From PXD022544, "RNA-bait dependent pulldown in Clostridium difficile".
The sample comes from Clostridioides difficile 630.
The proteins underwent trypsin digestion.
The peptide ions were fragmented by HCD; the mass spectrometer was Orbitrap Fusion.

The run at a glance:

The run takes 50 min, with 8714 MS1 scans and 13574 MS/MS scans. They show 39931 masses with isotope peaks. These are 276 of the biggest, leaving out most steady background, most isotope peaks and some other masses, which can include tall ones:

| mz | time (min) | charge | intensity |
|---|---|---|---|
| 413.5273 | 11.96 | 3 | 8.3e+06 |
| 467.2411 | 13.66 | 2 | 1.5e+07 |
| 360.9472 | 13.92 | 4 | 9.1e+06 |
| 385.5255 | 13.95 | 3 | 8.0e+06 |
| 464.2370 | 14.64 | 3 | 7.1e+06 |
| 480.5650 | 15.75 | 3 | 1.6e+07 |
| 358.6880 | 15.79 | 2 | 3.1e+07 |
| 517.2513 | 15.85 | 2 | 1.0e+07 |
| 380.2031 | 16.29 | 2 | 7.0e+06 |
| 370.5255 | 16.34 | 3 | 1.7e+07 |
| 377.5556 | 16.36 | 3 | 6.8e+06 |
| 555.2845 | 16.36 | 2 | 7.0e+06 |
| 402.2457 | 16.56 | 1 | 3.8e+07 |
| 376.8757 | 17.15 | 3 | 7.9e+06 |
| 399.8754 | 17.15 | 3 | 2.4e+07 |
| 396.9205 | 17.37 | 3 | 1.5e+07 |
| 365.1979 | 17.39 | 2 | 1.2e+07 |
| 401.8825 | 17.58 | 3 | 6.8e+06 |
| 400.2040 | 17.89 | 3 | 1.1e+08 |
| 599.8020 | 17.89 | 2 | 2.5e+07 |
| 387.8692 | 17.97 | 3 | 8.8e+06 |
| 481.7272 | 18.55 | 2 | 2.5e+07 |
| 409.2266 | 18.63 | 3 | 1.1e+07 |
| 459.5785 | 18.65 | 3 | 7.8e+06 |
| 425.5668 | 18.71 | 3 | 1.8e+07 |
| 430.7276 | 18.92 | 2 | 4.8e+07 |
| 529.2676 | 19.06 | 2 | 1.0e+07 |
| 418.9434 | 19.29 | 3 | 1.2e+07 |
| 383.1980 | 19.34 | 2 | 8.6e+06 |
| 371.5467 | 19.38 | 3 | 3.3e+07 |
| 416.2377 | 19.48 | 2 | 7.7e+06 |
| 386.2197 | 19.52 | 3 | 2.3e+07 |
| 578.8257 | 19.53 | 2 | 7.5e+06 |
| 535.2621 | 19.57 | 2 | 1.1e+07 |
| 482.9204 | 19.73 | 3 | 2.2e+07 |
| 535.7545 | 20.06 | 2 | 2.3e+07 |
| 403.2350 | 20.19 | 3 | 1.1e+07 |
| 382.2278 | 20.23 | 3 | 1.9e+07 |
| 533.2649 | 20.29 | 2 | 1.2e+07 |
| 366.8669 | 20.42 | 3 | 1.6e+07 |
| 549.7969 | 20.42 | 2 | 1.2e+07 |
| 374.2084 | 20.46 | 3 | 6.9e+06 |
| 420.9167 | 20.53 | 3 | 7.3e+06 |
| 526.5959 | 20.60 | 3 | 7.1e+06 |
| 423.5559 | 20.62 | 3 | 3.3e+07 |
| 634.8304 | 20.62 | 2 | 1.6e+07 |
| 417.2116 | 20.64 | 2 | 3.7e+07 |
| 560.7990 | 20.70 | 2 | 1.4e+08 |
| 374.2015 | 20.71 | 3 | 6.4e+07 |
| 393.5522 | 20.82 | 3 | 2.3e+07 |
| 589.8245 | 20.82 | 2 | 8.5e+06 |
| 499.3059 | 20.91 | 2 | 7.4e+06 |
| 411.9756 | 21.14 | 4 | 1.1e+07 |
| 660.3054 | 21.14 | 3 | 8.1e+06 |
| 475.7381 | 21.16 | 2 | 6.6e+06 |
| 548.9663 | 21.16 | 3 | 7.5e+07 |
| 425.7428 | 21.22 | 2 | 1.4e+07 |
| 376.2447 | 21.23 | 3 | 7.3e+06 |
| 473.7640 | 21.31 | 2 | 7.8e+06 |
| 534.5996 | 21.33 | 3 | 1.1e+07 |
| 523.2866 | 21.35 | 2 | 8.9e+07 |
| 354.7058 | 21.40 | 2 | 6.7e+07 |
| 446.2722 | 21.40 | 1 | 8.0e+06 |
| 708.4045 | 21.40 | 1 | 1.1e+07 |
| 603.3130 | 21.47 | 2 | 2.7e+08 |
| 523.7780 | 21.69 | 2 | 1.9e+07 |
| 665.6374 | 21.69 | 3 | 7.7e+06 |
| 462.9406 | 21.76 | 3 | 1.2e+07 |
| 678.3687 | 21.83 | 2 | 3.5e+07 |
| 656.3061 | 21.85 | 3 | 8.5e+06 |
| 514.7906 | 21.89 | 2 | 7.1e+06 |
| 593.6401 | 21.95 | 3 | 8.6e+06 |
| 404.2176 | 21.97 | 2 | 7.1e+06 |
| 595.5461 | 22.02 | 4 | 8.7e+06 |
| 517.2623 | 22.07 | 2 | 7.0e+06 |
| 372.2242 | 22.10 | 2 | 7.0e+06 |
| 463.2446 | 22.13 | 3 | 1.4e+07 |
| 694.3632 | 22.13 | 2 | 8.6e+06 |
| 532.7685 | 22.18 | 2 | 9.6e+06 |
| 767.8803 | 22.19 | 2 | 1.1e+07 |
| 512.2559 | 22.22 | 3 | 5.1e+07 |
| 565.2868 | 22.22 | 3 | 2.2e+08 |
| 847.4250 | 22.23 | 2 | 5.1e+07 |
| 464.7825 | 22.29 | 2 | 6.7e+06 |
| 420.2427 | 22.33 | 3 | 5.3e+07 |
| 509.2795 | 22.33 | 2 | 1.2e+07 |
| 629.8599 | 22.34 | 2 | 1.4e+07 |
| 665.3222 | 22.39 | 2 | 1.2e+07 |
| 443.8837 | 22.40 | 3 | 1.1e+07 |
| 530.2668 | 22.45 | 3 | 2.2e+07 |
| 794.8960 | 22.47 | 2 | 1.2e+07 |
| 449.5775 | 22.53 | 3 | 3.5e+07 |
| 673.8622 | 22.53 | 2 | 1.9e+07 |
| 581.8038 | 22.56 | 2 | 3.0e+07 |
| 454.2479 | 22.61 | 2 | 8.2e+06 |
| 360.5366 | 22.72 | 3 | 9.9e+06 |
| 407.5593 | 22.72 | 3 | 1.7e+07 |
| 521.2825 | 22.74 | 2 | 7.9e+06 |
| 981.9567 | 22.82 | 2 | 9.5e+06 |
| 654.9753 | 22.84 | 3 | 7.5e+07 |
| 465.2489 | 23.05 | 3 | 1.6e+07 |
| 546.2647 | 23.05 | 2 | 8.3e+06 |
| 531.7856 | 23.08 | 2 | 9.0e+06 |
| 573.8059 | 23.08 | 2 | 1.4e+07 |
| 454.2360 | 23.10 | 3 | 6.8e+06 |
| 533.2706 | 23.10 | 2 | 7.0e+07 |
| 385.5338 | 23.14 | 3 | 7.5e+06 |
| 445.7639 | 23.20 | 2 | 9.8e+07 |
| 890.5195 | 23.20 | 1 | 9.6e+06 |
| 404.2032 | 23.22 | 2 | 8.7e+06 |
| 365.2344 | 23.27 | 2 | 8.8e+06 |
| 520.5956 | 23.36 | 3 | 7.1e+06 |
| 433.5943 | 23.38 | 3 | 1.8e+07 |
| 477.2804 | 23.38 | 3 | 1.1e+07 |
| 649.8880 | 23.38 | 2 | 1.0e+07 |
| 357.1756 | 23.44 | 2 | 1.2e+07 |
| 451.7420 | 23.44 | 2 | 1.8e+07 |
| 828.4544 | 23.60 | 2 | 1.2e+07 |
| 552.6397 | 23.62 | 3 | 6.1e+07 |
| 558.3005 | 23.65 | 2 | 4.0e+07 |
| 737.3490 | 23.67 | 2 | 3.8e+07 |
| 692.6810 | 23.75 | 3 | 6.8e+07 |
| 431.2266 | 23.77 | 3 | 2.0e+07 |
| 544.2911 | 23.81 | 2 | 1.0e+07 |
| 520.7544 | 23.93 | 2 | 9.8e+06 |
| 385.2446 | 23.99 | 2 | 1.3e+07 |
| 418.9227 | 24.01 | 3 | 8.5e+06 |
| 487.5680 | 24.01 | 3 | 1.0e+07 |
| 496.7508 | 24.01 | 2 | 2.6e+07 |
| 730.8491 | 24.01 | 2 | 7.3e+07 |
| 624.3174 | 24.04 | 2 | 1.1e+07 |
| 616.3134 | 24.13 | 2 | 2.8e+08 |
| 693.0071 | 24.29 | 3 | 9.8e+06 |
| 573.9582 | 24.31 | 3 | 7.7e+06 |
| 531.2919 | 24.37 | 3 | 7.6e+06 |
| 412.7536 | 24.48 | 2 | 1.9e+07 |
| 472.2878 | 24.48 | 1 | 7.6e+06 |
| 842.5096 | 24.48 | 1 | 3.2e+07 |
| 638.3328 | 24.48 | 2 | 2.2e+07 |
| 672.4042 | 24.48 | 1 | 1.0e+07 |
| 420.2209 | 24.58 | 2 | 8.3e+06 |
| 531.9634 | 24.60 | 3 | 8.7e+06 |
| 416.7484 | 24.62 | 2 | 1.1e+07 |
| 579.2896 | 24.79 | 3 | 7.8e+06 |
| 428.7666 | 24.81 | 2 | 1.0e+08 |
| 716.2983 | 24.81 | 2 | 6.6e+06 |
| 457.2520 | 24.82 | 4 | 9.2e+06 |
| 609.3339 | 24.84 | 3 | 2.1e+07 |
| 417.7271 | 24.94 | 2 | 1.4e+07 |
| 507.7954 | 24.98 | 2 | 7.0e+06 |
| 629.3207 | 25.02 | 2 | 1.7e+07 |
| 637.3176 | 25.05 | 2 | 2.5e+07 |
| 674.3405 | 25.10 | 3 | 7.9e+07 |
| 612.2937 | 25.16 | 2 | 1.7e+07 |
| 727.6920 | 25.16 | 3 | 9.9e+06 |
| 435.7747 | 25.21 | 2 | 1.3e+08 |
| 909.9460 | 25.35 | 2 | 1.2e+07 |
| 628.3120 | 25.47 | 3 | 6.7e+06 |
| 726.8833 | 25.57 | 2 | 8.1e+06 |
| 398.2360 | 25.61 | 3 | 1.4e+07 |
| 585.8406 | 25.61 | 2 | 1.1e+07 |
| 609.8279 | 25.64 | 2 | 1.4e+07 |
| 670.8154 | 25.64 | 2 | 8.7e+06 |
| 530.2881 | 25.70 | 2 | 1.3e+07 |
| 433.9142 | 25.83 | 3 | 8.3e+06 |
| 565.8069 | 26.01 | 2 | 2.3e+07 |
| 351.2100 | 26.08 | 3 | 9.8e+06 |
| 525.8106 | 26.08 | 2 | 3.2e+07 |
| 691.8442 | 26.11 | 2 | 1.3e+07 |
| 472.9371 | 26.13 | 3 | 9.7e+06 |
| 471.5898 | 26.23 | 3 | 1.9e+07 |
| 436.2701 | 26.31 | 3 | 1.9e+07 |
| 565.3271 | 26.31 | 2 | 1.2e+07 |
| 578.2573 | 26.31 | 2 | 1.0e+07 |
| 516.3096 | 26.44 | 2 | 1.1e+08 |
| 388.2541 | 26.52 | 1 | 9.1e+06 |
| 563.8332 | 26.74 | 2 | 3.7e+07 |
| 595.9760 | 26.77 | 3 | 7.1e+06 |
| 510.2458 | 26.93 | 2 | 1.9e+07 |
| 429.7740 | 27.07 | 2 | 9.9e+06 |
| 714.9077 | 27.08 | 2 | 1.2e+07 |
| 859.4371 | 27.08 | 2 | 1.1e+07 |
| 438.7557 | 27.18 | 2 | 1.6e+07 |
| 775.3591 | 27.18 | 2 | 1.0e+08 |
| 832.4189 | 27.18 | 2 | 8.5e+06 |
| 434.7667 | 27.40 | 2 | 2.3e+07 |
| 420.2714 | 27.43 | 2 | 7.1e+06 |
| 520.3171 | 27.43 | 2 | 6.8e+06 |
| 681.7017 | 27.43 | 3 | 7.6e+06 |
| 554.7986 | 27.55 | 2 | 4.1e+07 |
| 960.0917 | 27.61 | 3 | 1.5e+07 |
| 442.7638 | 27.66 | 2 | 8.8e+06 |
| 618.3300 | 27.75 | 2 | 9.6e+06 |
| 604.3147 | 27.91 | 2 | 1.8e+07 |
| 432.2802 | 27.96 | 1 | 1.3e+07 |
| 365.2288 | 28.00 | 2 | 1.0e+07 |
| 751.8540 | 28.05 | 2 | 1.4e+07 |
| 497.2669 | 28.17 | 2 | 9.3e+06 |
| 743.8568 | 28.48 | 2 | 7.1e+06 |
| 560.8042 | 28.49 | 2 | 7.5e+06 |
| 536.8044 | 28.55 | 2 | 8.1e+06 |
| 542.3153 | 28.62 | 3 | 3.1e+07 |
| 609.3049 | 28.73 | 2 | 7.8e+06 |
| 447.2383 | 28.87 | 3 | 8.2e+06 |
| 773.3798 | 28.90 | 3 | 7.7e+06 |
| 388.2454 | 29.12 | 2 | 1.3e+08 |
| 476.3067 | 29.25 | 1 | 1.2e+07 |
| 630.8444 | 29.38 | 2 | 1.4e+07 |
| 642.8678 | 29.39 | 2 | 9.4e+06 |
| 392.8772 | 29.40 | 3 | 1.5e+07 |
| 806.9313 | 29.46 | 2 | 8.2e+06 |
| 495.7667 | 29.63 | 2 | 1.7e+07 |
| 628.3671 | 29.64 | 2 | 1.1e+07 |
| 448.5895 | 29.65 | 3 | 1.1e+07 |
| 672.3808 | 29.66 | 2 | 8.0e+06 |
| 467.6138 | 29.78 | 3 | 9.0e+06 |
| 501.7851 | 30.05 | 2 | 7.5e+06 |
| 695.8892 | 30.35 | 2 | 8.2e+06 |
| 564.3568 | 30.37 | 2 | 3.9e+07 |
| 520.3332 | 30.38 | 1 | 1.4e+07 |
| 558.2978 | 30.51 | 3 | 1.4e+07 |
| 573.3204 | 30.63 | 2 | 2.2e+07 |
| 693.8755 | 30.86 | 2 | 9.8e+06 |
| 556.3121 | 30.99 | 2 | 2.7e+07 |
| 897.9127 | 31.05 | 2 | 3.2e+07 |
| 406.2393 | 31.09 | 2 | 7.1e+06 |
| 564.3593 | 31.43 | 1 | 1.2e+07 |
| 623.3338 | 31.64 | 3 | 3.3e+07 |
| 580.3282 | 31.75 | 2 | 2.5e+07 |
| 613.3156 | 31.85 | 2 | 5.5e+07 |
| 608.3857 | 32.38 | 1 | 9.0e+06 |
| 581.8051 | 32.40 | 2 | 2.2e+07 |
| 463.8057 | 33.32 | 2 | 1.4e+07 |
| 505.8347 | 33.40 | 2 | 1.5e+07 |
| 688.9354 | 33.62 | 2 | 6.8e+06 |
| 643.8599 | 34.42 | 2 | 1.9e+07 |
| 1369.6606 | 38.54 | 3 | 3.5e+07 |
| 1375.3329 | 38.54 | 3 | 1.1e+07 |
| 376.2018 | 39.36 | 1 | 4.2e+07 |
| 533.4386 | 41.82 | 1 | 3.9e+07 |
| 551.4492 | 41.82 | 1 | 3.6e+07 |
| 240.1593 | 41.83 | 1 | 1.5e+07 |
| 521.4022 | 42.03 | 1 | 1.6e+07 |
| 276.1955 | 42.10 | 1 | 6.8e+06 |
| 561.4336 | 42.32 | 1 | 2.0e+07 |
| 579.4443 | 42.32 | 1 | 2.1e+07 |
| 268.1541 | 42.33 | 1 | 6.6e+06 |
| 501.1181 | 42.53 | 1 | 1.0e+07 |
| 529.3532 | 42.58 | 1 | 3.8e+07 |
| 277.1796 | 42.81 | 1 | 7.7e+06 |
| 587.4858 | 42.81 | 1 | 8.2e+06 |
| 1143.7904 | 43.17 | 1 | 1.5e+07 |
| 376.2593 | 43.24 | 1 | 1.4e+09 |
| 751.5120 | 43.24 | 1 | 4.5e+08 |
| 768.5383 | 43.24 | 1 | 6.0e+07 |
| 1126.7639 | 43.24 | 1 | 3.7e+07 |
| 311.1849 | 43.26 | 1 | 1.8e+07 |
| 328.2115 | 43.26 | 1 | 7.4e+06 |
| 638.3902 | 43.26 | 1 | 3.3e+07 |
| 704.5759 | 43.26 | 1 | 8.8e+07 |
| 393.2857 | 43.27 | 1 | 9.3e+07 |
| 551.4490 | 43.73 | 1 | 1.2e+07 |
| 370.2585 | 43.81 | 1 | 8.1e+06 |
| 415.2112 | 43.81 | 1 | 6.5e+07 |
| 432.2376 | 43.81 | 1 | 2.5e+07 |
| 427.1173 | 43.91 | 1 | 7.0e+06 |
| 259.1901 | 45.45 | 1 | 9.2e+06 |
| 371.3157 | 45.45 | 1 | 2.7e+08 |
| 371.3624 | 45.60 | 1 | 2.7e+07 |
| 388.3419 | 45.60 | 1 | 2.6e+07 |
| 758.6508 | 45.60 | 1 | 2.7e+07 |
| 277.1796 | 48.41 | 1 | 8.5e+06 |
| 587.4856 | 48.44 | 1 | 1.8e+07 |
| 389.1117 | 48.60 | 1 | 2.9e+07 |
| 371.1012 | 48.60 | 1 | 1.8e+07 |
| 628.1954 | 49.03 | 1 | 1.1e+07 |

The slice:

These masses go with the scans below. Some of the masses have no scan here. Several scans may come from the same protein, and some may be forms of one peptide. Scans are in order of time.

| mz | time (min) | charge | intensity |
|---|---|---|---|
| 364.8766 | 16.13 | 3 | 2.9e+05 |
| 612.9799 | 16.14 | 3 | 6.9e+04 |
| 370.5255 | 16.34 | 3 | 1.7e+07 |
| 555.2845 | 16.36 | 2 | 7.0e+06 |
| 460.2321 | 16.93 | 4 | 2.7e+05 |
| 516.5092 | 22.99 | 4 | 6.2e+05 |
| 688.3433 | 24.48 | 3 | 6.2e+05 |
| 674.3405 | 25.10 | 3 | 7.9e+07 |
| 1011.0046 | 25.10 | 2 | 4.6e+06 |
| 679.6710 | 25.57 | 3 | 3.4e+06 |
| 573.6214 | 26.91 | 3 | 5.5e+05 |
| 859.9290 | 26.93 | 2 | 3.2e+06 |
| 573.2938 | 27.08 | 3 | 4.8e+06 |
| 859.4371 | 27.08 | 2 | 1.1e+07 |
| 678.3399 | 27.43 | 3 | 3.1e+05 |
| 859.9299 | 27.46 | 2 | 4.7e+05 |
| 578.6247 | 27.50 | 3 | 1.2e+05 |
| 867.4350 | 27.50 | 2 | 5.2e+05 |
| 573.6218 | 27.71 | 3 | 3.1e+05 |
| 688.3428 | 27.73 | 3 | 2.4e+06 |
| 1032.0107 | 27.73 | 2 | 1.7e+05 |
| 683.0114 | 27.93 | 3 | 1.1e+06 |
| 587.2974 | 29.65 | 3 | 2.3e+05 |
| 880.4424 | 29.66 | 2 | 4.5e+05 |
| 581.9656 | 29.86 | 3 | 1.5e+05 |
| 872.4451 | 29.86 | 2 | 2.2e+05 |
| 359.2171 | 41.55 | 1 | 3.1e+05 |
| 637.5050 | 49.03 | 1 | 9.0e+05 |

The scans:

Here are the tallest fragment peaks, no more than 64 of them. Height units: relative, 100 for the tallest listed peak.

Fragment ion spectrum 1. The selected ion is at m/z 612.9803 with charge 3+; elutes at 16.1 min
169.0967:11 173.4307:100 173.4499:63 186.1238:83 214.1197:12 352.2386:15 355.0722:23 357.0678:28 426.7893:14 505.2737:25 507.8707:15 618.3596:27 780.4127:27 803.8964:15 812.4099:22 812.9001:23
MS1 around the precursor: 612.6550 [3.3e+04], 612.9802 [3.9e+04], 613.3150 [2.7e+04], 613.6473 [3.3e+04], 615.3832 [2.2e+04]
Ion assignments:
mz,ion
505.2737,y5
618.3596,y6 +L
812.4099,y15++
214.1197,b2 +NV
780.4127,y15-CH4SO++
803.8964,y15-NH3++
186.1238,a2
Rank 1: NVNGQSKSM(+15.99)EKLSSGVR, toss-up, 60%; else anything else, toss-up, 40%
From: Flagellin (fliC, Q18CX7), if the peptide is right

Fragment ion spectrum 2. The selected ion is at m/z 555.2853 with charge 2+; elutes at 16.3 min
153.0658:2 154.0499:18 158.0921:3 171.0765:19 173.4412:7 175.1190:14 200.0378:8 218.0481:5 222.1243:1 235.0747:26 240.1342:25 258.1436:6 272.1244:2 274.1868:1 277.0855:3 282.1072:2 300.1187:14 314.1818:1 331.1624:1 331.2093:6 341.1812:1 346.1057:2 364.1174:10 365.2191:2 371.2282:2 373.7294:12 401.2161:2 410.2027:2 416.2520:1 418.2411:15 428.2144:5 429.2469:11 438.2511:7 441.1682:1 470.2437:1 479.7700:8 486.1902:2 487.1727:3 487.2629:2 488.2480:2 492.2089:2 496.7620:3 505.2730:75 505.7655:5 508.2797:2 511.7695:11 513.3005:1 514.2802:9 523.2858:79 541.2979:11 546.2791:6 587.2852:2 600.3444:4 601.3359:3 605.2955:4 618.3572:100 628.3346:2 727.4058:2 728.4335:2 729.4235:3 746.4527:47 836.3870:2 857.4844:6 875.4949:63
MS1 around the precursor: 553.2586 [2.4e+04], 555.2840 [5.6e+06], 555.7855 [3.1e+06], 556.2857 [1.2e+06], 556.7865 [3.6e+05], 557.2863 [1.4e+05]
Ion assignments:
mz,ion
175.1190,y1 +R
274.1868,y2 +V
331.2093,y3 +G
418.2411,y4 +S
505.2730,y5 +S
618.3572,y6 +L
746.4527,y7 +K
373.7294,y7++
875.4949,y8 +E
438.2511,y8++
511.7695,y9++ +M(+15.99)
235.0747,b2 +SM(+15.99)
364.1174,b3 +E
492.2089,b4 +K
605.2955,b5 +L
836.3870,b8 +SSG
158.0921,y1-NH3
314.1818,y3-NH3
401.2161,y4-NH3
487.2629,y5-H2O
488.2480,y5-NH3
600.3444,y6-H2O
601.3359,y6-NH3
729.4235,y7-NH3
365.2191,y7-NH3++
857.4844,y8-H2O
429.2469,y8-H2O++
479.7700,y9-CH4SO++
171.0765,b2-CH4SO
300.1187,b3-CH4SO
346.1057,b3-H2O
428.2144,b4-CH4SO
541.2979,b5-CH4SO
587.2852,b5-H2O
628.3346,b6-CH4SO
523.2858,parent-CH4SO++
546.2791,parent-H2O++
240.1342,internal-EK-H2O
258.1436,internal-EK
277.0855,internal-M(+15.99)E
331.1624,internal-SSGV
371.2282,internal-EKL
416.2520,internal-KLSS
Rank 1: SM(+15.99)EKLSSGVR, near certain, 99%
From: Flagellin (fliC, Q18CX7)

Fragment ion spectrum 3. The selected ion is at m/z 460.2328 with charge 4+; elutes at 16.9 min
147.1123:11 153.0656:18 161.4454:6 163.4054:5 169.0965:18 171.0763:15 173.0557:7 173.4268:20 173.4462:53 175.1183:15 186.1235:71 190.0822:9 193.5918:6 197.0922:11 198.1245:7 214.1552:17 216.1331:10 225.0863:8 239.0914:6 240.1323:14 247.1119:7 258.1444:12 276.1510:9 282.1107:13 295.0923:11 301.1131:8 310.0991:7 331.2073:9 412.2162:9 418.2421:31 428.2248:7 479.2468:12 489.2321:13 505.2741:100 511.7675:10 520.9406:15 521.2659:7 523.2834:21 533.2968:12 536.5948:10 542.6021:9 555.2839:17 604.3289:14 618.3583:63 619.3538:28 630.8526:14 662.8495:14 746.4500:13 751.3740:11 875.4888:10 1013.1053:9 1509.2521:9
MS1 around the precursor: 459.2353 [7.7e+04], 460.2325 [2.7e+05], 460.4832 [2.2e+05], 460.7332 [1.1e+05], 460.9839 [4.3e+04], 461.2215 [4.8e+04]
Relative to scan 2, this peptide measures about 728.35 Da heavier. The peaks in common include scan 2's y1, y3, y4, y5, y6, y7, y8 and y9++.
Ion assignments:
mz,ion
175.1183,y1 +R
331.2073,y3 +GV
418.2421,y4 +S
505.2741,y5 +S
618.3583,y6 +L
746.4500,y7 +K
875.4888,y8 +E
511.7675,y9++ +M(+15.99)
555.2839,y10++ +S
662.8495,y12++ +SK
523.2834,y10-CH4SO++
630.8526,y12-CH4SO++
197.0922,b2-NH3
186.1235,a2
173.0557,internal-N(+0.98)G
198.1245,internal-SK-H2O
216.1331,internal-SK
240.1323,internal-EK-H2O
258.1444,internal-EK
301.1131,internal-N(+0.98)GQ
Rank 1: NVN(+0.98)GQSKSM(+15.99)EKLSSGVR, likely, 80%; else N(+0.98)VNGQSKSM(+15.99)EKLSSGVR, long shot, 5%; else anything else, long shot, 15%
From: Flagellin (fliC, Q18CX7)

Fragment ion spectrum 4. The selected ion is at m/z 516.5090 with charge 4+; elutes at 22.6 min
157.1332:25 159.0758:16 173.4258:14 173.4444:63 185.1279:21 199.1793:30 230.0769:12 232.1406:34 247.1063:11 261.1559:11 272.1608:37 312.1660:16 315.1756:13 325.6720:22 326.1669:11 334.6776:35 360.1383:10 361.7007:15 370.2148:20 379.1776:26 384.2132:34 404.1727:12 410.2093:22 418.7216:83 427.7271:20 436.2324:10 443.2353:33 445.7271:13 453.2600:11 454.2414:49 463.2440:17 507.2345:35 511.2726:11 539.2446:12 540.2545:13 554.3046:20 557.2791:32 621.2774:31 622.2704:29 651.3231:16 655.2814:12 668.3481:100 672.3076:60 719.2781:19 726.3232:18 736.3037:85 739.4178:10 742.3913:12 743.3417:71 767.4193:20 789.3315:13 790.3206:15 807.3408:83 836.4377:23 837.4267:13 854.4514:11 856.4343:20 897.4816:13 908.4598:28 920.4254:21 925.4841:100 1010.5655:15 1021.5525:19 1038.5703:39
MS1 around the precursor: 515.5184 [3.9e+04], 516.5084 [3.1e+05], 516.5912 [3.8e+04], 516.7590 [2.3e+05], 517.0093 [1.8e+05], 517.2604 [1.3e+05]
Ion assignments:
mz,ion
232.1406,y2 +GR
379.1776,y3 +M(+15.99)
507.2345,y4 +Q
621.2774,y5 +N
315.1756,y3-CH4SO
443.2353,y4-CH4SO
557.2791,y5-CH4SO
789.3315,y7-NH3
Rank 1: (+42.01)-M(+15.99)RVNTNVSALIANNQM(+15.99)GR, toss-up, 60%; else anything else, toss-up, 40%
From: Flagellin (fliC, Q18CX7), if the peptide is right

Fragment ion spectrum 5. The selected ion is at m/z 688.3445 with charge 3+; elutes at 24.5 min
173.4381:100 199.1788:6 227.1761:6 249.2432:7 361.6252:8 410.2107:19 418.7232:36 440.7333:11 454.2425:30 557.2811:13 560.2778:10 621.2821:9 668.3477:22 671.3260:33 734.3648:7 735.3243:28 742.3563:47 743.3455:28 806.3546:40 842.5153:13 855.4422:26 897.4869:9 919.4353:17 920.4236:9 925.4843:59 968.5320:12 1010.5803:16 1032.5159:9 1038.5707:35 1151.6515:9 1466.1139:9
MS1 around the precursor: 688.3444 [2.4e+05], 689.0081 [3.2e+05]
Ion assignments:
mz,ion
621.2821,y5
735.3243,y6 +N
806.3546,y7 +A
919.4353,y8 +I
1032.5159,y9 +L
557.2811,y5-CH4SO
742.3563,y7-CH4SO
855.4422,y8-CH4SO
Rank 1: (+42.01)-M(+15.99)RVNTNVSALIANNQM(+15.99)GR, very likely, 90%
From: Flagellin (fliC, Q18CX7)

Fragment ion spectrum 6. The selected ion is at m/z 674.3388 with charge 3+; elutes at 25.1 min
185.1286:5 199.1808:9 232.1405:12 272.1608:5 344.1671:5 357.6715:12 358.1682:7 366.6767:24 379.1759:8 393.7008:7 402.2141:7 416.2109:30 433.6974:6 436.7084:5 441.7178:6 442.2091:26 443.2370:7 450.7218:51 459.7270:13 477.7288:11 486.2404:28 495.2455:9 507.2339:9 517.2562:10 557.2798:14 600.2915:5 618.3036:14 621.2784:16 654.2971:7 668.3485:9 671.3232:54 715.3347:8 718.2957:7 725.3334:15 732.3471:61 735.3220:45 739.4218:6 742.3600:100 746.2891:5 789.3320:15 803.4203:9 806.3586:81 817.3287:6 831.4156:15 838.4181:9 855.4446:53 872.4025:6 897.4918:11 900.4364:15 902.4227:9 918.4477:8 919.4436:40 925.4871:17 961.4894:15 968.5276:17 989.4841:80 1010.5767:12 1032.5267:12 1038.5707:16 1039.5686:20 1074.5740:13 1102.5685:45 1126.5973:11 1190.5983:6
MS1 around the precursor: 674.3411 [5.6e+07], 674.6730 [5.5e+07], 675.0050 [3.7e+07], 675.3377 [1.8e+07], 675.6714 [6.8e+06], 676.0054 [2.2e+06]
Against scan 5, the neutral mass is about 42.02 Da lighter. The peaks in common include scan 5's y5, y6, y7, y8 and y9.
Ion assignments:
mz,ion
232.1405,y2 +GR
379.1759,y3 +M(+15.99)
507.2339,y4 +Q
621.2784,y5 +N
735.3220,y6 +N
806.3586,y7 +A
919.4436,y8 +I
1032.5267,y9 +L
1190.5983,y11 +SA
517.2562,b4
618.3036,b5 +T
732.3471,b6 +N
366.6767,b6++
831.4156,b7 +V
416.2109,b7++
918.4477,b8 +S
459.7270,b8++
989.4841,b9 +A
495.2455,b9++
1102.5685,b10 +L
443.2370,y4-CH4SO
557.2798,y5-CH4SO
671.3232,y6-CH4SO
718.2957,y6-NH3
742.3600,y7-CH4SO
789.3320,y7-NH3
855.4446,y8-CH4SO
902.4227,y8-NH3
968.5276,y9-CH4SO
1039.5686,y10-CH4SO
1126.5973,y11-CH4SO
600.2915,b5-H2O
668.3485,b6-CH4SO
357.6715,b6-H2O++
900.4364,b8-H2O
450.7218,b8-H2O++
925.4871,b9-CH4SO
486.2404,b9-H2O++
1038.5707,b10-CH4SO
803.4203,a7
961.4894,a9
1074.5740,a10
185.1286,internal-AL
272.1608,internal-SAL
Rank 1: M(+15.99)RVNTNVSALIANNQM(+15.99)GR, near certain, 99%
From: Flagellin (fliC, Q18CX7)

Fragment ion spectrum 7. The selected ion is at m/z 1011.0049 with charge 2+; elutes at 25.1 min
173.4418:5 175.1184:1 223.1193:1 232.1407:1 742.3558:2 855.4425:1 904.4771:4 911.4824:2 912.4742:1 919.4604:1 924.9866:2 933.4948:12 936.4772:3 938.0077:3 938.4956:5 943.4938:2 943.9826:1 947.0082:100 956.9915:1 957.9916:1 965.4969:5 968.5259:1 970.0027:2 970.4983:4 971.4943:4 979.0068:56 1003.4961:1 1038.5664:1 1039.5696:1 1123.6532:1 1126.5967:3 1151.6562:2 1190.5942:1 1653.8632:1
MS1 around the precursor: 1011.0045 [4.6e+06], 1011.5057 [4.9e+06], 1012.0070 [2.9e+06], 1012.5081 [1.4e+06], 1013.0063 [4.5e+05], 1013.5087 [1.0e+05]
Ion assignments:
mz,ion
175.1184,y1 +R
232.1407,y2 +G
1190.5942,y11
742.3558,y7-CH4SO
855.4425,y8-CH4SO
968.5259,y9-CH4SO
1039.5696,y10-CH4SO
1126.5967,y11-CH4SO
1653.8632,y16-CH4SO
1038.5664,b10-CH4SO
1151.6562,b11-CH4SO
979.0068,parent-CH4SO++
Rank 1: M(+15.99)RVNTNVSALIANNQM(+15.99)GR, toss-up, 60%; else anything else, toss-up, 40%
From: Flagellin (fliC, Q18CX7), if the peptide is right

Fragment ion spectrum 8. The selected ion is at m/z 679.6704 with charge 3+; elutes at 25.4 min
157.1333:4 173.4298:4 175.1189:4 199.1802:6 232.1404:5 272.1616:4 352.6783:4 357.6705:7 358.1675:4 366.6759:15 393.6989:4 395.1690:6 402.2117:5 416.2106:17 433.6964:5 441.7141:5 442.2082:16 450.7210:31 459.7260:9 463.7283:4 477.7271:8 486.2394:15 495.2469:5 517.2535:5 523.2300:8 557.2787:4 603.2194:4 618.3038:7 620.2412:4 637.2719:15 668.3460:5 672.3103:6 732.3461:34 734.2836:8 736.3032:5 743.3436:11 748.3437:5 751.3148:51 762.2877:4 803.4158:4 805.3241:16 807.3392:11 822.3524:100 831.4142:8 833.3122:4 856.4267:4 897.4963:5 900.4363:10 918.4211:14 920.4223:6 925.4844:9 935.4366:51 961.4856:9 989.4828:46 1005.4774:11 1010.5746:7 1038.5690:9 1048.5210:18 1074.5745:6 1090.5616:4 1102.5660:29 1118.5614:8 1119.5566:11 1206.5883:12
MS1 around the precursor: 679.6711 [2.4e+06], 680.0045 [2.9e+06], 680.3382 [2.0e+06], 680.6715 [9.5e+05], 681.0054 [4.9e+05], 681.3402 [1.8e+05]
Compared with scan 6, this peptide measures about 15.99 Da heavier. Shared peaks include scan 6's b6++, b7, b7++, b8++, b9, b9++, b10 and y2. Moved by the same mass: scan 6's y3 to 395.1690, y4 to 523.2300, y5 to 637.2719, y6 to 751.3148, y7 to 822.3524.
Ion assignments:
mz,ion
175.1189,y1 +R
232.1404,y2 +G
395.1690,y3 +M(+31.99)
523.2300,y4 +Q
637.2719,y5 +N
751.3148,y6 +N
822.3524,y7 +A
935.4366,y8 +I
1048.5210,y9 +L
1119.5566,y10 +A
1206.5883,y11 +S
517.2535,b4
618.3038,b5 +T
732.3461,b6 +N
366.6759,b6++
831.4142,b7 +V
416.2106,b7++
459.7260,b8++ +S
989.4828,b9 +A
495.2469,b9++
1102.5660,b10 +L
620.2412,y5-NH3
734.2836,y6-NH3
805.3241,y7-NH3
668.3460,b6-CH4SO
357.6705,b6-H2O++
900.4363,b8-H2O
450.7210,b8-H2O++
925.4844,b9-CH4SO
486.2394,b9-H2O++
1038.5690,b10-CH4SO
803.4158,a7
961.4856,a9
1074.5745,a10
272.1616,internal-SAL
Rank 1: M(+15.99)RVNTNVSALIANNQM(+31.99)GR, very likely, 90%
From: Flagellin (fliC, Q18CX7)

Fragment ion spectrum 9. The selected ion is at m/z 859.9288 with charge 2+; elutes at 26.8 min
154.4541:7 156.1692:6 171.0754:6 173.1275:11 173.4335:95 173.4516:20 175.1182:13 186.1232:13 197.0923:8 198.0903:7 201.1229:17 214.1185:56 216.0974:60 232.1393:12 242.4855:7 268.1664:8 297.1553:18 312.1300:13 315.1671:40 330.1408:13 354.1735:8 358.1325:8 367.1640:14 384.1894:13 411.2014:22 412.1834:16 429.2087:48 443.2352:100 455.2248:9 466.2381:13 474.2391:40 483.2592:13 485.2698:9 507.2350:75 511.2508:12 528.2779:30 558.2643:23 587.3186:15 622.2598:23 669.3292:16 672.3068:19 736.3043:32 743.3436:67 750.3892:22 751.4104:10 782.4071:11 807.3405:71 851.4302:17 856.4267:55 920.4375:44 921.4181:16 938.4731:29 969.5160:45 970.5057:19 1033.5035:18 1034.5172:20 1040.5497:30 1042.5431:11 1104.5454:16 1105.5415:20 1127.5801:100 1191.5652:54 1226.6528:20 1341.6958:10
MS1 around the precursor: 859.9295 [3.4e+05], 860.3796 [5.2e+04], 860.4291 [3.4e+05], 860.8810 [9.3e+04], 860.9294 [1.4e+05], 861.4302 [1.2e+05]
Ion assignments:
mz,ion
175.1182,y1 +R
232.1393,y2 +G
507.2350,y4 +QM(+15.99)
622.2598,y5 +N(+0.98)
736.3043,y6 +N
807.3405,y7 +A
1033.5035,y9 +LI
1104.5454,y10 +A
1191.5652,y11 +S
214.1185,b2 +VN
315.1671,b3 +T
429.2087,b4 +N
528.2779,b5 +V
443.2352,y4-CH4SO
558.2643,y5-CH4SO
672.3068,y6-CH4SO
743.3436,y7-CH4SO
856.4267,y8-CH4SO
969.5160,y9-CH4SO
1040.5497,y10-CH4SO
1127.5801,y11-CH4SO
1226.6528,y12-CH4SO
197.0923,b2-NH3
297.1553,b3-H2O
411.2014,b4-H2O
412.1834,b4-NH3
511.2508,b5-NH3
782.4071,b8-NH3
186.1232,a2
312.1300,internal-NTN-H2O
330.1408,internal-NTN
358.1325,internal-NN(+0.98)Q
1105.5415,y10 M+1
Rank 1: VNTNVSALIANN(+0.98)QM(+15.99)GR, very likely, 95%
From: Flagellin (fliC, Q18CX7)

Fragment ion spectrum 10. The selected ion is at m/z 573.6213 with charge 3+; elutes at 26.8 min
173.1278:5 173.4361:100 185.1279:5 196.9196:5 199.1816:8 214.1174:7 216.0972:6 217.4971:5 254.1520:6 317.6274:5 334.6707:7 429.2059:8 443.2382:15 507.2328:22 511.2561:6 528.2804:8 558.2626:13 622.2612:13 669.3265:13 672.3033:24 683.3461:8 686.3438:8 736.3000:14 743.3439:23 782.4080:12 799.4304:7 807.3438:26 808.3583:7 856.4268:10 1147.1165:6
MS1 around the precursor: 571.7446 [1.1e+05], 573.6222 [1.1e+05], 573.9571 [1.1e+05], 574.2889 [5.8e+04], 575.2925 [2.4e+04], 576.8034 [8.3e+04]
Same neutral mass as scan 9, at another charge and at about the same time. Shared peaks include scan 9's b2, b4, b5, y4, y5, y6 and y7.
Ion assignments:
mz,ion
507.2328,y4
622.2612,y5 +N(+0.98)
736.3000,y6 +N
807.3438,y7 +A
214.1174,b2 +VN
429.2059,b4 +TN
528.2804,b5 +V
686.3438,b7 +SA
799.4304,b8 +L
443.2382,y4-CH4SO
558.2626,y5-CH4SO
672.3033,y6-CH4SO
743.3439,y7-CH4SO
856.4268,y8-CH4SO
511.2561,b5-NH3
669.3265,b7-NH3
782.4080,b8-NH3
Rank 1: VNTNVSALIANN(+0.98)QM(+15.99)GR, very likely, 95%
From: Flagellin (fliC, Q18CX7)

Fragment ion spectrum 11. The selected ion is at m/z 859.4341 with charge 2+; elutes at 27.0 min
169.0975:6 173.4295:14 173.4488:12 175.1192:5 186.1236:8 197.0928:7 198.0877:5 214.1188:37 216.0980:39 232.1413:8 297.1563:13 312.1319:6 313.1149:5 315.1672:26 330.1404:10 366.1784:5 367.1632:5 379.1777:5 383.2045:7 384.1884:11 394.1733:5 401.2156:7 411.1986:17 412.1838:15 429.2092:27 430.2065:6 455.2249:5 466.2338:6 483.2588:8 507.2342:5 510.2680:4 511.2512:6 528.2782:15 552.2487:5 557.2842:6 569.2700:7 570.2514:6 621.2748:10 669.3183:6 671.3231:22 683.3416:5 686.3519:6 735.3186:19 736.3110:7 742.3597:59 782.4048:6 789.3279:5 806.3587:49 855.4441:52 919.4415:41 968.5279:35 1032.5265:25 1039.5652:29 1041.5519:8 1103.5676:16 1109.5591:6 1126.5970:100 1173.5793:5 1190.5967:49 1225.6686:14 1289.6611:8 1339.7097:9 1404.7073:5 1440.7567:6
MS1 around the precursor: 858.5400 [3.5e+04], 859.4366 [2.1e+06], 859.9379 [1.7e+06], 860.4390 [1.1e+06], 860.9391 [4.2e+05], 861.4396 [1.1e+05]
Against scan 10, this peptide measures about 0.99 Da lighter. The peaks in common include scan 10's b2, b4, b5, b7 and y4. Shifted by that mass: scan 10's y5 to 621.2748, y6 to 735.3186, y7 to 806.3587.
Ion assignments:
mz,ion
175.1192,y1 +R
232.1413,y2 +G
379.1777,y3 +M(+15.99)
507.2342,y4 +Q
621.2748,y5 +N
735.3186,y6 +N
806.3587,y7 +A
919.4415,y8 +I
1032.5265,y9 +L
1103.5676,y10 +A
1190.5967,y11 +S
1289.6611,y12 +V
214.1188,b2 +VN
315.1672,b3 +T
429.2092,b4 +N
528.2782,b5 +V
686.3519,b7 +SA
1339.7097,b13
671.3231,y6-CH4SO
742.3597,y7-CH4SO
789.3279,y7-NH3
855.4441,y8-CH4SO
968.5279,y9-CH4SO
1039.5652,y10-CH4SO
1126.5970,y11-CH4SO
1173.5793,y11-NH3
1225.6686,y12-CH4SO
1440.7567,y14-CH4SO
197.0928,b2-NH3
297.1563,b3-H2O
411.1986,b4-H2O
412.1838,b4-NH3
510.2680,b5-H2O
511.2512,b5-NH3
669.3183,b7-NH3
782.4048,b8-NH3
186.1236,a2
401.2156,a4
198.0877,internal-NT-H2O
216.0980,internal-NT
312.1319,internal-NTN-H2O
330.1404,internal-NTN
Rank 1: VNTNVSALIANNQM(+15.99)GR, near certain, 99%
From: Flagellin (fliC, Q18CX7)

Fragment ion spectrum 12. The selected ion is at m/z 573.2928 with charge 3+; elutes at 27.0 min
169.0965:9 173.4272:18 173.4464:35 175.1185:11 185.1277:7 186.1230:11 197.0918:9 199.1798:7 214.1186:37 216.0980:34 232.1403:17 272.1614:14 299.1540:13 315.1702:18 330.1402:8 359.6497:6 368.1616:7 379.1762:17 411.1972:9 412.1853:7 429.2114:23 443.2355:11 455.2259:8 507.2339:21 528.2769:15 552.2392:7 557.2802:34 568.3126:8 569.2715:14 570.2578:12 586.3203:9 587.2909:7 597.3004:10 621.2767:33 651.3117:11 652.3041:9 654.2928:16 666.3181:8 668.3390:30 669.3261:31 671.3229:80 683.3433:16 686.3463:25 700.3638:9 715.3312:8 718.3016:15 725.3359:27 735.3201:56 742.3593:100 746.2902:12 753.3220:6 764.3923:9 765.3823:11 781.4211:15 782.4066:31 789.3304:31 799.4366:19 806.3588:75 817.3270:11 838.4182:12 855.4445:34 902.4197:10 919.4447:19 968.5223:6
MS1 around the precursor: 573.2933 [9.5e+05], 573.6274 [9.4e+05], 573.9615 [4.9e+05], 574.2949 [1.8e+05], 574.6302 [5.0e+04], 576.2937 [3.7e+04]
The same neutral mass as scan 11, at another charge and at about the same time. The peaks in common include that scan's y1, y2, y3, y4, y5, y6, y7 and y8.
Ion assignments:
mz,ion
175.1185,y1 +R
232.1403,y2 +G
379.1762,y3 +M(+15.99)
507.2339,y4 +Q
621.2767,y5 +N
735.3201,y6 +N
368.1616,y6++
806.3588,y7 +A
919.4447,y8 +I
214.1186,b2 +VN
315.1702,b3 +T
429.2114,b4 +N
528.2769,b5 +V
686.3463,b7 +SA
799.4366,b8 +L
443.2355,y4-CH4SO
557.2802,y5-CH4SO
671.3229,y6-CH4SO
359.6497,y6-NH3++
742.3593,y7-CH4SO
789.3304,y7-NH3
855.4445,y8-CH4SO
902.4197,y8-NH3
968.5223,y9-CH4SO
587.2909,y11-NH3++
197.0918,b2-NH3
411.1972,b4-H2O
412.1853,b4-NH3
597.3004,b6-H2O
668.3390,b7-H2O
669.3261,b7-NH3
781.4211,b8-H2O
782.4066,b8-NH3
186.1230,a2
185.1277,internal-AL
216.0980,internal-NT
272.1614,internal-SAL
330.1402,internal-NTN
Rank 1: VNTNVSALIANNQM(+15.99)GR, near certain, 99%
From: Flagellin (fliC, Q18CX7)

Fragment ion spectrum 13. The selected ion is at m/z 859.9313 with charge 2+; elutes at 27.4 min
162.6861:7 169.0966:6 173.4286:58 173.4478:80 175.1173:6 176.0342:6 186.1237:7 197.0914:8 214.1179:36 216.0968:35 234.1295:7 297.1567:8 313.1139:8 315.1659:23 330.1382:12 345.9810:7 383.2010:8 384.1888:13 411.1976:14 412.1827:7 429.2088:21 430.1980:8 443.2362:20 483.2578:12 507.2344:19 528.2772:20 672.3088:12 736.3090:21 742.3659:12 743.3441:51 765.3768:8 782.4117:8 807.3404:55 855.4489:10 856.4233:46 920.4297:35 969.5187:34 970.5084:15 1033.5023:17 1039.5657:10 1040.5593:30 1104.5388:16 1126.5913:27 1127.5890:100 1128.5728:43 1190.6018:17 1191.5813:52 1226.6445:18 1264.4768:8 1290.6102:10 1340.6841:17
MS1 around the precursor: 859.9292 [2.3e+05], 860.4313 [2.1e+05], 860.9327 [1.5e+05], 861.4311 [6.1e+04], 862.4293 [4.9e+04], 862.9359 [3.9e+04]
The same precursor as scan 9. Recurring here: that scan's b5, y1, y4, y6, y7, y9, y10 and y11.
Ion assignments:
mz,ion
175.1173,y1 +R
507.2344,y4 +QM(+15.99)G
736.3090,y6 +NN(+0.98)
807.3404,y7 +A
920.4297,y8 +I
1033.5023,y9 +L
1104.5388,y10 +A
1191.5813,y11 +S
214.1179,b2 +VN
315.1659,b3 +T
429.2088,b4 +N
528.2772,b5 +V
1340.6841,b13
443.2362,y4-CH4SO
672.3088,y6-CH4SO
743.3441,y7-CH4SO
856.4233,y8-CH4SO
1226.6445,y12-CH4SO
197.0914,b2-NH3
297.1567,b3-H2O
411.1976,b4-H2O
412.1827,b4-NH3
782.4117,b8-NH3
186.1237,a2
330.1382,internal-NTN
Rank 1: VNTNVSALIANN(+0.98)QM(+15.99)GR, very likely, 85%; else VNTNVSALIAN(+0.98)NQM(+15.99)GR, long shot, 15%
The fragments leave the site open.
From: Flagellin (fliC, Q18CX7)

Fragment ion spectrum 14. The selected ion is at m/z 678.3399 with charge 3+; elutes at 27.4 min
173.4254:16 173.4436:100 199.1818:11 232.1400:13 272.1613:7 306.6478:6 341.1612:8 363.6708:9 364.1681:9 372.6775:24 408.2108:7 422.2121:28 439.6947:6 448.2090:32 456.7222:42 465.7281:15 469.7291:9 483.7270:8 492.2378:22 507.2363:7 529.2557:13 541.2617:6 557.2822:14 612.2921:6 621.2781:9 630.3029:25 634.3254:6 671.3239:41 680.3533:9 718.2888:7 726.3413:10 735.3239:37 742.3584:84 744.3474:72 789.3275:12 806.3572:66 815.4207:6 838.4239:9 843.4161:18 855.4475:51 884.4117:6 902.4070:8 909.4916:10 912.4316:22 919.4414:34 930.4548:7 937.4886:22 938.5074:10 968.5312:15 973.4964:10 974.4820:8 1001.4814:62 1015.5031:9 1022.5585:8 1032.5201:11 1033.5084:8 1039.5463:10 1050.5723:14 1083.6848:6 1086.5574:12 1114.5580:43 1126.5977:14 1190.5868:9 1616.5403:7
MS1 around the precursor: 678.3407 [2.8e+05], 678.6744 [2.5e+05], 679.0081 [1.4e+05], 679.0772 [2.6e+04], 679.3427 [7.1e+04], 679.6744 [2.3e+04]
Ion assignments:
mz,ion
232.1400,y2 +GR
507.2363,y4 +QM(+15.99)
621.2781,y5 +N
735.3239,y6 +N
806.3572,y7 +A
1015.5031,b9
557.2822,y5-CH4SO
671.3239,y6-CH4SO
718.2888,y6-NH3
742.3584,y7-CH4SO
789.3275,y7-NH3
1001.4814,y9-NH3
843.4161,y16-H2O++
Rank 1: (+42.01)-MRVNTNVSALVANNQM(+15.99)GR, likely, 65%; else (+42.01)-MRVNTNVSAVLANNQM(+15.99)GR, long shot, 20%
These differ by one swap of neighbours.
From: a variant or close relative of Flagellin (fliC, Q18CX7), if the peptide is right

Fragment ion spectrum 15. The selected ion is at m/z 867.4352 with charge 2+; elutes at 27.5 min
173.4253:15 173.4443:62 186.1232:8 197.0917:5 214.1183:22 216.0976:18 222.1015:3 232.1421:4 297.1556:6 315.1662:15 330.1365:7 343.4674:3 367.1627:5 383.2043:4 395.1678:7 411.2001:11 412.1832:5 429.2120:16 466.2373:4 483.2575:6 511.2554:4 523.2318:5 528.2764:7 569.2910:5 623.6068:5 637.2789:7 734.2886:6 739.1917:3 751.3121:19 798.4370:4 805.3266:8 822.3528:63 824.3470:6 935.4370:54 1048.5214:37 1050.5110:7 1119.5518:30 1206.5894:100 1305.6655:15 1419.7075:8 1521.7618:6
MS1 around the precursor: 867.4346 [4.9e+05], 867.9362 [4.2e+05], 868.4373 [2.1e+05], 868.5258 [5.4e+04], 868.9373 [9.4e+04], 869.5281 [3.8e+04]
Against scan 12, the neutral mass is about 16.00 Da heavier. Shared peaks include that scan's b2, b3, b4, b5 and y2. Shifted by that mass: scan 12's y3 to 395.1678, y4 to 523.2318, y5 to 637.2789, y6 to 751.3121, y7 to 822.3528.
Ion assignments:
mz,ion
232.1421,y2 +GR
395.1678,y3 +M(+31.99)
523.2318,y4 +Q
637.2789,y5 +N
751.3121,y6 +N
822.3528,y7 +A
935.4370,y8 +I
1048.5214,y9 +L
1119.5518,y10 +A
1206.5894,y11 +S
1305.6655,y12 +V
1419.7075,y13 +N
214.1183,b2 +VN
315.1662,b3 +T
429.2120,b4 +N
528.2764,b5 +V
734.2886,y6-NH3
805.3266,y7-NH3
197.0917,b2-NH3
297.1556,b3-H2O
411.2001,b4-H2O
412.1832,b4-NH3
511.2554,b5-NH3
186.1232,a2
216.0976,internal-NT
Rank 1: VNTNVSALIANNQM(+31.99)GR, very likely, 90%
From: Flagellin (fliC, Q18CX7)

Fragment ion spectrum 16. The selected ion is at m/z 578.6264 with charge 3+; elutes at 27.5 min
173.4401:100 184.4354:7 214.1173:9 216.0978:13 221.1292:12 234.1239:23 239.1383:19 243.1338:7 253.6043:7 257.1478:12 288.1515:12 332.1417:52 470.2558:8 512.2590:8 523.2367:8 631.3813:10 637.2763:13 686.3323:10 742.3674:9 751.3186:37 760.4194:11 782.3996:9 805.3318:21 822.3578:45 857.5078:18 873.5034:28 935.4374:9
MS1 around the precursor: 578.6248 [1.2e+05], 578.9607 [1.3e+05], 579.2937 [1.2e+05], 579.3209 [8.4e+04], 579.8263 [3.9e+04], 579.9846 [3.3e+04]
Ion assignments:
mz,ion
523.2367,y4
637.2763,y5 +N
751.3186,y6 +N
822.3578,y7 +A
935.4374,y8 +I
214.1173,b2 +VN
253.6043,y4-NH3++
805.3318,y7-NH3
782.3996,b8-NH3
Rank 1: VNTNVSALIANNQM(+31.99)GR, toss-up, 40%; else anything else, toss-up, 60%
From: Flagellin (fliC, Q18CX7), if the peptide is right

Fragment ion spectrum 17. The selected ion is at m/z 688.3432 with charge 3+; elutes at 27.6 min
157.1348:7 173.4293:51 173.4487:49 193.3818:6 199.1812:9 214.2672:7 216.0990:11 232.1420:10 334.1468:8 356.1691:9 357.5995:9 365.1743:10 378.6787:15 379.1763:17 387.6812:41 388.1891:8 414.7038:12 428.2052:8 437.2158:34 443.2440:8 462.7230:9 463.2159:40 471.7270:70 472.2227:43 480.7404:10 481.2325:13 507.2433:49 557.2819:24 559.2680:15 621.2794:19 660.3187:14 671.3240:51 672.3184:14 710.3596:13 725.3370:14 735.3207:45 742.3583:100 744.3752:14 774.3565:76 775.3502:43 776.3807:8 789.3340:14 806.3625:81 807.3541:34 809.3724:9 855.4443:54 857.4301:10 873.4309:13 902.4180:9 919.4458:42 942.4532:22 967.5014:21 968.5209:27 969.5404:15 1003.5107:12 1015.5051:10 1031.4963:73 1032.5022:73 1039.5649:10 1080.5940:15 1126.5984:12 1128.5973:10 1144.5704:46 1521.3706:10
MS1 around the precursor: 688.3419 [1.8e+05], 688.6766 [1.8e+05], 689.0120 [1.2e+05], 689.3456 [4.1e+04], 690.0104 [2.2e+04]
Same precursor as scan 5, but 3 min later. Recurring here: scan 5's y5, y6, y7 and y8.
Ion assignments:
mz,ion
232.1420,y2 +GR
379.1763,y3 +M(+15.99)
507.2433,y4 +Q
621.2794,y5 +N
735.3207,y6 +N
806.3625,y7 +A
919.4458,y8 +I
559.2680,b4
660.3187,b5 +T
774.3565,b6 +N
387.6812,b6++
873.4309,b7 +V
437.2158,b7++
480.7404,b8++ +S
1031.4963,b9 +A
1144.5704,b10 +L
557.2819,y5-CH4SO
671.3240,y6-CH4SO
742.3583,y7-CH4SO
789.3340,y7-NH3
855.4443,y8-CH4SO
902.4180,y8-NH3
1015.5051,y9-NH3
1039.5649,y10-CH4SO
1126.5984,y11-CH4SO
744.3752,y14-NH3++
710.3596,b6-CH4SO
378.6787,b6-H2O++
428.2052,b7-H2O++
942.4532,b8-H2O
471.7270,b8-H2O++
472.2227,b8-NH3++
967.5014,b9-CH4SO
216.0990,internal-NT
1032.5022,b9 M+1
Rank 1: (+42.01)-M(+15.99)RVNTNVSALIANNQM(+15.99)GR, near certain, 99%
From: Flagellin (fliC, Q18CX7)

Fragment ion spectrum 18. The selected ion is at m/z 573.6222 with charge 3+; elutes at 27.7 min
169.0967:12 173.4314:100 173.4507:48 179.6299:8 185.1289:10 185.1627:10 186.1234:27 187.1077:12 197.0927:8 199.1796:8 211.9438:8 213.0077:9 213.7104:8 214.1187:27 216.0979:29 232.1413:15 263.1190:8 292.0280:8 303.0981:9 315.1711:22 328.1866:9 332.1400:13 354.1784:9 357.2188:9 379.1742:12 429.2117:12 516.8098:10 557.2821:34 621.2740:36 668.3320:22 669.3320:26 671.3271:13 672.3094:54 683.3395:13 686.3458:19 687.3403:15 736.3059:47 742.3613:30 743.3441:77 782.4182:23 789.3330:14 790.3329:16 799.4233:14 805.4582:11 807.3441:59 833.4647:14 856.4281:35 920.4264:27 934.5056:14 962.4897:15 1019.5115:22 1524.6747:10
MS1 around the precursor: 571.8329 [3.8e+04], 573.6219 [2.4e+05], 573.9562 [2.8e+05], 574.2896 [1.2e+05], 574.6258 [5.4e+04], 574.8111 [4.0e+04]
The same neutral mass as scan 9, at another charge. A modification may sit on another residue here, which would move the fragments between the two sites. Shared peaks include that scan's b2, b3, b4, y2, y6 and y7.
Ion assignments:
mz,ion
232.1413,y2 +GR
379.1742,y3 +M(+15.99)
621.2740,y5 +NQ
736.3059,y6 +N(+0.98)
807.3441,y7 +A
920.4264,y8 +I
214.1187,b2 +VN
315.1711,b3 +T
429.2117,b4 +N
686.3458,b7 +VSA
799.4233,b8 +L
557.2821,y5-CH4SO
672.3094,y6-CH4SO
743.3441,y7-CH4SO
856.4281,y8-CH4SO
197.0927,b2-NH3
668.3320,b7-H2O
669.3320,b7-NH3
782.4182,b8-NH3
186.1234,a2
Rank 1: VNTNVSALIAN(+0.98)NQM(+15.99)GR, near certain, 98%
From: Flagellin (fliC, Q18CX7)

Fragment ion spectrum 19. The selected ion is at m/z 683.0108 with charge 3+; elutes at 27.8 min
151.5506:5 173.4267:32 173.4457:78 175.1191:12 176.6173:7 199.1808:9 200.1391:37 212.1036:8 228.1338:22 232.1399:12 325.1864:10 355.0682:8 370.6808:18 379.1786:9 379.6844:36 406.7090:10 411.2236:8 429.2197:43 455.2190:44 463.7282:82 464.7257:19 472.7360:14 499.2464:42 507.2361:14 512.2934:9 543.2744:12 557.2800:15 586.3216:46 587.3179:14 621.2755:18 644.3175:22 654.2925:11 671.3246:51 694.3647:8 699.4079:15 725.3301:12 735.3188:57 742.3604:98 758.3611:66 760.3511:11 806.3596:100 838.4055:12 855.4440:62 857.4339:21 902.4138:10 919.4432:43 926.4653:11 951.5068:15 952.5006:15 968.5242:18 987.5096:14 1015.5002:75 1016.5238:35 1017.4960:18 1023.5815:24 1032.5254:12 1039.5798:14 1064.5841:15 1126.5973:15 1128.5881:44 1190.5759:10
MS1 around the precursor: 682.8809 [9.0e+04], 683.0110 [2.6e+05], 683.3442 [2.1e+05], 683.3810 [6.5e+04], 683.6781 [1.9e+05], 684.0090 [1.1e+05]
Compared with scan 17, the neutral mass is about 16.00 Da lighter. Shared peaks include scan 17's y2, y3, y4, y5, y6, y7 and y8. Moved by the same mass, divided by the ion's charge: scan 17's b4 to 543.2744, b5 to 644.3175, b6 to 758.3611, b6++ to 379.6844, b7 to 857.4339.
Ion assignments:
mz,ion
175.1191,y1 +R
232.1399,y2 +G
379.1786,y3 +M(+15.99)
507.2361,y4 +Q
621.2755,y5 +N
735.3188,y6 +N
806.3596,y7 +A
919.4432,y8 +I
1032.5254,y9 +L
543.2744,b4
644.3175,b5 +T
758.3611,b6 +N
379.6844,b6++
857.4339,b7 +V
472.7360,b8++ +S
1015.5002,b9 +A
1128.5881,b10 +L
557.2800,y5-CH4SO
671.3246,y6-CH4SO
742.3604,y7-CH4SO
855.4440,y8-CH4SO
902.4138,y8-NH3
968.5242,y9-CH4SO
1126.5973,y11-CH4SO
411.2236,b3-H2O
370.6808,b6-H2O++
926.4653,b8-H2O
463.7282,b8-H2O++
499.2464,b9-H2O++
987.5096,a9
Rank 1: (+42.01)-MRVNTNVSALIANNQM(+15.99)GR, near certain, 99%
From: Flagellin (fliC, Q18CX7)

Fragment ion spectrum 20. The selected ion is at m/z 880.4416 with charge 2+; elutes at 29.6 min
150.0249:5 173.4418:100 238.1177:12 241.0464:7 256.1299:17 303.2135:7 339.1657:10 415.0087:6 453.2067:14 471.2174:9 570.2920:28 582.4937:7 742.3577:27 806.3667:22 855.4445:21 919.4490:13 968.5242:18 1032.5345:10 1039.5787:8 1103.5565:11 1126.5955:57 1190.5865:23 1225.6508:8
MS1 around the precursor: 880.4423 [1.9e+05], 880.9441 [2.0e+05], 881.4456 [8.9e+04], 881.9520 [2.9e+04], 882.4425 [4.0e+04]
Ion assignments:
mz,ion
806.3667,y7
919.4490,y8 +I
1032.5345,y9 +L
1103.5565,y10 +A
1190.5865,y11 +S
256.1299,b2 +(+42.01)-VN
471.2174,b4 +TN
570.2920,b5 +V
742.3577,y7-CH4SO
855.4445,y8-CH4SO
1126.5955,y11-CH4SO
238.1177,b2-H2O
339.1657,b3-H2O
453.2067,b4-H2O
Rank 1: (+42.01)-VNTNVSALIANNQM(+15.99)GR, toss-up, 40%; else anything else, toss-up, 60%
From: Flagellin (fliC, Q18CX7), if the peptide is right

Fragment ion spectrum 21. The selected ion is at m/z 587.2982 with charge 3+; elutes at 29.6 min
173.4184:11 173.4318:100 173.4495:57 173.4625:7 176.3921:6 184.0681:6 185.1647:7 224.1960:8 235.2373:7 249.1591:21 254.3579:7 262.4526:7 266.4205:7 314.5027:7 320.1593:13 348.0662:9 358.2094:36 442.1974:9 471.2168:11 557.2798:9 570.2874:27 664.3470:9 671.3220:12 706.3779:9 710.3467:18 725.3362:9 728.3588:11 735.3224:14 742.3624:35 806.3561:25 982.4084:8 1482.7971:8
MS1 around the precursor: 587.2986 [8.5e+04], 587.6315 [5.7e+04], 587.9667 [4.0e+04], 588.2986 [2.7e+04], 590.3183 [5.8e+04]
Ion assignments:
mz,ion
735.3224,y6
806.3561,y7 +A
471.2168,b4
570.2874,b5 +V
728.3588,b7 +SA
557.2798,y5-CH4SO
671.3220,y6-CH4SO
742.3624,y7-CH4SO
710.3467,b7-H2O
Rank 1: (+42.01)-VNTNVSALIANNQM(+15.99)GR, toss-up, 40%; else anything else, toss-up, 60%
From: Flagellin (fliC, Q18CX7), if the peptide is right

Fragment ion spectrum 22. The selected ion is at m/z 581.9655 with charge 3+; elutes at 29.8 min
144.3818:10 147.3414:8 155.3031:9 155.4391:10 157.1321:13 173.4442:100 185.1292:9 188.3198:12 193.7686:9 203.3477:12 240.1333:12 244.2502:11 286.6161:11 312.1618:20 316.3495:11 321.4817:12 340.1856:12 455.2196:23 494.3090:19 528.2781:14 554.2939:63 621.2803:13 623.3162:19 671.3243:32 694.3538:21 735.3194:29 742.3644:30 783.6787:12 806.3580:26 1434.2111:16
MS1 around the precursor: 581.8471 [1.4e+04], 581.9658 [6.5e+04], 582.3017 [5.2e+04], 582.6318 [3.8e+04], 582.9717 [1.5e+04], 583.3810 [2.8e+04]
Ion assignments:
mz,ion
621.2803,y5
735.3194,y6 +N
806.3580,y7 +A
240.1333,b2 +(+26.02)-VN
455.2196,b4 +TN
554.2939,b5 +V
671.3243,y6-CH4SO
623.3162,b6-H2O
694.3538,b7-H2O
Rank 1: (+26.02)-VNTNVSALIANNQM(+15.99)GR, toss-up, 40%; else anything else, toss-up, 60%
From: Flagellin (fliC, Q18CX7), if the peptide is right

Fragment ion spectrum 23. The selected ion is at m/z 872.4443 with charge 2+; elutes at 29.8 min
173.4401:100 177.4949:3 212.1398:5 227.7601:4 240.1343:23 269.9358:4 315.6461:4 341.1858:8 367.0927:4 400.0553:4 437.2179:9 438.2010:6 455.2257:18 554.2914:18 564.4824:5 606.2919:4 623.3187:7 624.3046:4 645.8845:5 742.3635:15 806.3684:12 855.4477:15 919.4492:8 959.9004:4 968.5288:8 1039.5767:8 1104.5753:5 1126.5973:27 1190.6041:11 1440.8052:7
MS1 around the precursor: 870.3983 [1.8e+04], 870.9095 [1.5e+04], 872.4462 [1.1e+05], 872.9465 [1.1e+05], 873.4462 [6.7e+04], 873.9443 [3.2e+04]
Ion assignments:
mz,ion
806.3684,y7
919.4492,y8 +I
1190.6041,y11 +SAL
240.1343,b2 +(+26.02)-VN
341.1858,b3 +T
455.2257,b4 +N
554.2914,b5 +V
742.3635,y7-CH4SO
855.4477,y8-CH4SO
968.5288,y9-CH4SO
1039.5767,y10-CH4SO
437.2179,b4-H2O
438.2010,b4-NH3
623.3187,b6-H2O
624.3046,b6-NH3
212.1398,a2
Rank 1: (+26.02)-VNTNVSALIANNQM(+15.99)GR, toss-up, 40%; else anything else, toss-up, 60%
From: Flagellin (fliC, Q18CX7), if the peptide is right

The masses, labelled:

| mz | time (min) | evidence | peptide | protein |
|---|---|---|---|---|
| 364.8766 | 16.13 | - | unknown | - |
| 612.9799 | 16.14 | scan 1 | NVNGQSKSM(+15.99)EKLSSGVR (uncertain) | fliC, if the peptide is right |
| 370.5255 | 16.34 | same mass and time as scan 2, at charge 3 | SM(+15.99)EKLSSGVR | fliC |
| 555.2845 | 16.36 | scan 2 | SM(+15.99)EKLSSGVR | fliC |
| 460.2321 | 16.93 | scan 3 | NVN(+0.98)GQSKSM(+15.99)EKLSSGVR (uncertain) | fliC |
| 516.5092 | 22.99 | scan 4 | (+42.01)-M(+15.99)RVNTNVSALIANNQM(+15.99)GR (uncertain) | fliC, if the peptide is right |
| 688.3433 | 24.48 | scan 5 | (+42.01)-M(+15.99)RVNTNVSALIANNQM(+15.99)GR | fliC |
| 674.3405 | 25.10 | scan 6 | M(+15.99)RVNTNVSALIANNQM(+15.99)GR | fliC |
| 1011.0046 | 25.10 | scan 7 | M(+15.99)RVNTNVSALIANNQM(+15.99)GR (uncertain) | fliC, if the peptide is right |
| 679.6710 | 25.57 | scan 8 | M(+15.99)RVNTNVSALIANNQM(+31.99)GR | fliC |
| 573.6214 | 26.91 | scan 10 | VNTNVSALIANN(+0.98)QM(+15.99)GR | fliC |
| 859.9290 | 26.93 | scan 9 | VNTNVSALIANN(+0.98)QM(+15.99)GR | fliC |
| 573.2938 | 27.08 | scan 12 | VNTNVSALIANNQM(+15.99)GR | fliC |
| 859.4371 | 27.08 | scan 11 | VNTNVSALIANNQM(+15.99)GR | fliC |
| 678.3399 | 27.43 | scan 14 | (+42.01)-MRVNTNVSALVANNQM(+15.99)GR (uncertain) | a variant or close relative of fliC, if the peptide is right |
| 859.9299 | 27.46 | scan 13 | VNTNVSALIANN(+0.98)QM(+15.99)GR (site uncertain) | fliC |
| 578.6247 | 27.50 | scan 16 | VNTNVSALIANNQM(+31.99)GR (only a guess) | fliC, if the peptide is right |
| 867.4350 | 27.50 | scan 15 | VNTNVSALIANNQM(+31.99)GR | fliC |
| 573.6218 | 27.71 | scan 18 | VNTNVSALIAN(+0.98)NQM(+15.99)GR | fliC |
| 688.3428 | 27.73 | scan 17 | (+42.01)-M(+15.99)RVNTNVSALIANNQM(+15.99)GR | fliC |
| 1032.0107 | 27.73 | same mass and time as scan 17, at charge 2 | (+42.01)-M(+15.99)RVNTNVSALIANNQM(+15.99)GR | fliC |
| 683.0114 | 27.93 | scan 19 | (+42.01)-MRVNTNVSALIANNQM(+15.99)GR | fliC |
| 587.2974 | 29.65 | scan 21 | (+42.01)-VNTNVSALIANNQM(+15.99)GR (only a guess) | fliC, if the peptide is right |
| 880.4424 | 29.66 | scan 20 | (+42.01)-VNTNVSALIANNQM(+15.99)GR (only a guess) | fliC, if the peptide is right |
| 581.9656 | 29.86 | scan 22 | (+26.02)-VNTNVSALIANNQM(+15.99)GR (only a guess) | fliC, if the peptide is right |
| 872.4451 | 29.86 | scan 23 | (+26.02)-VNTNVSALIANNQM(+15.99)GR (only a guess) | fliC, if the peptide is right |
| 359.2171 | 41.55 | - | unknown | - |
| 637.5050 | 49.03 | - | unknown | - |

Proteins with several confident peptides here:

- Scans 2, 3, 5, 6, 8, 9, 10, 11, 12, 13, 15, 17, 18 and 19: 4 peptides of Flagellin (fliC, Q18CX7). These scans cover residues 1-35 of its 290 residues. Scans 1, 4, 7, 14, 16, 20, 21, 22 and 23 may belong here too.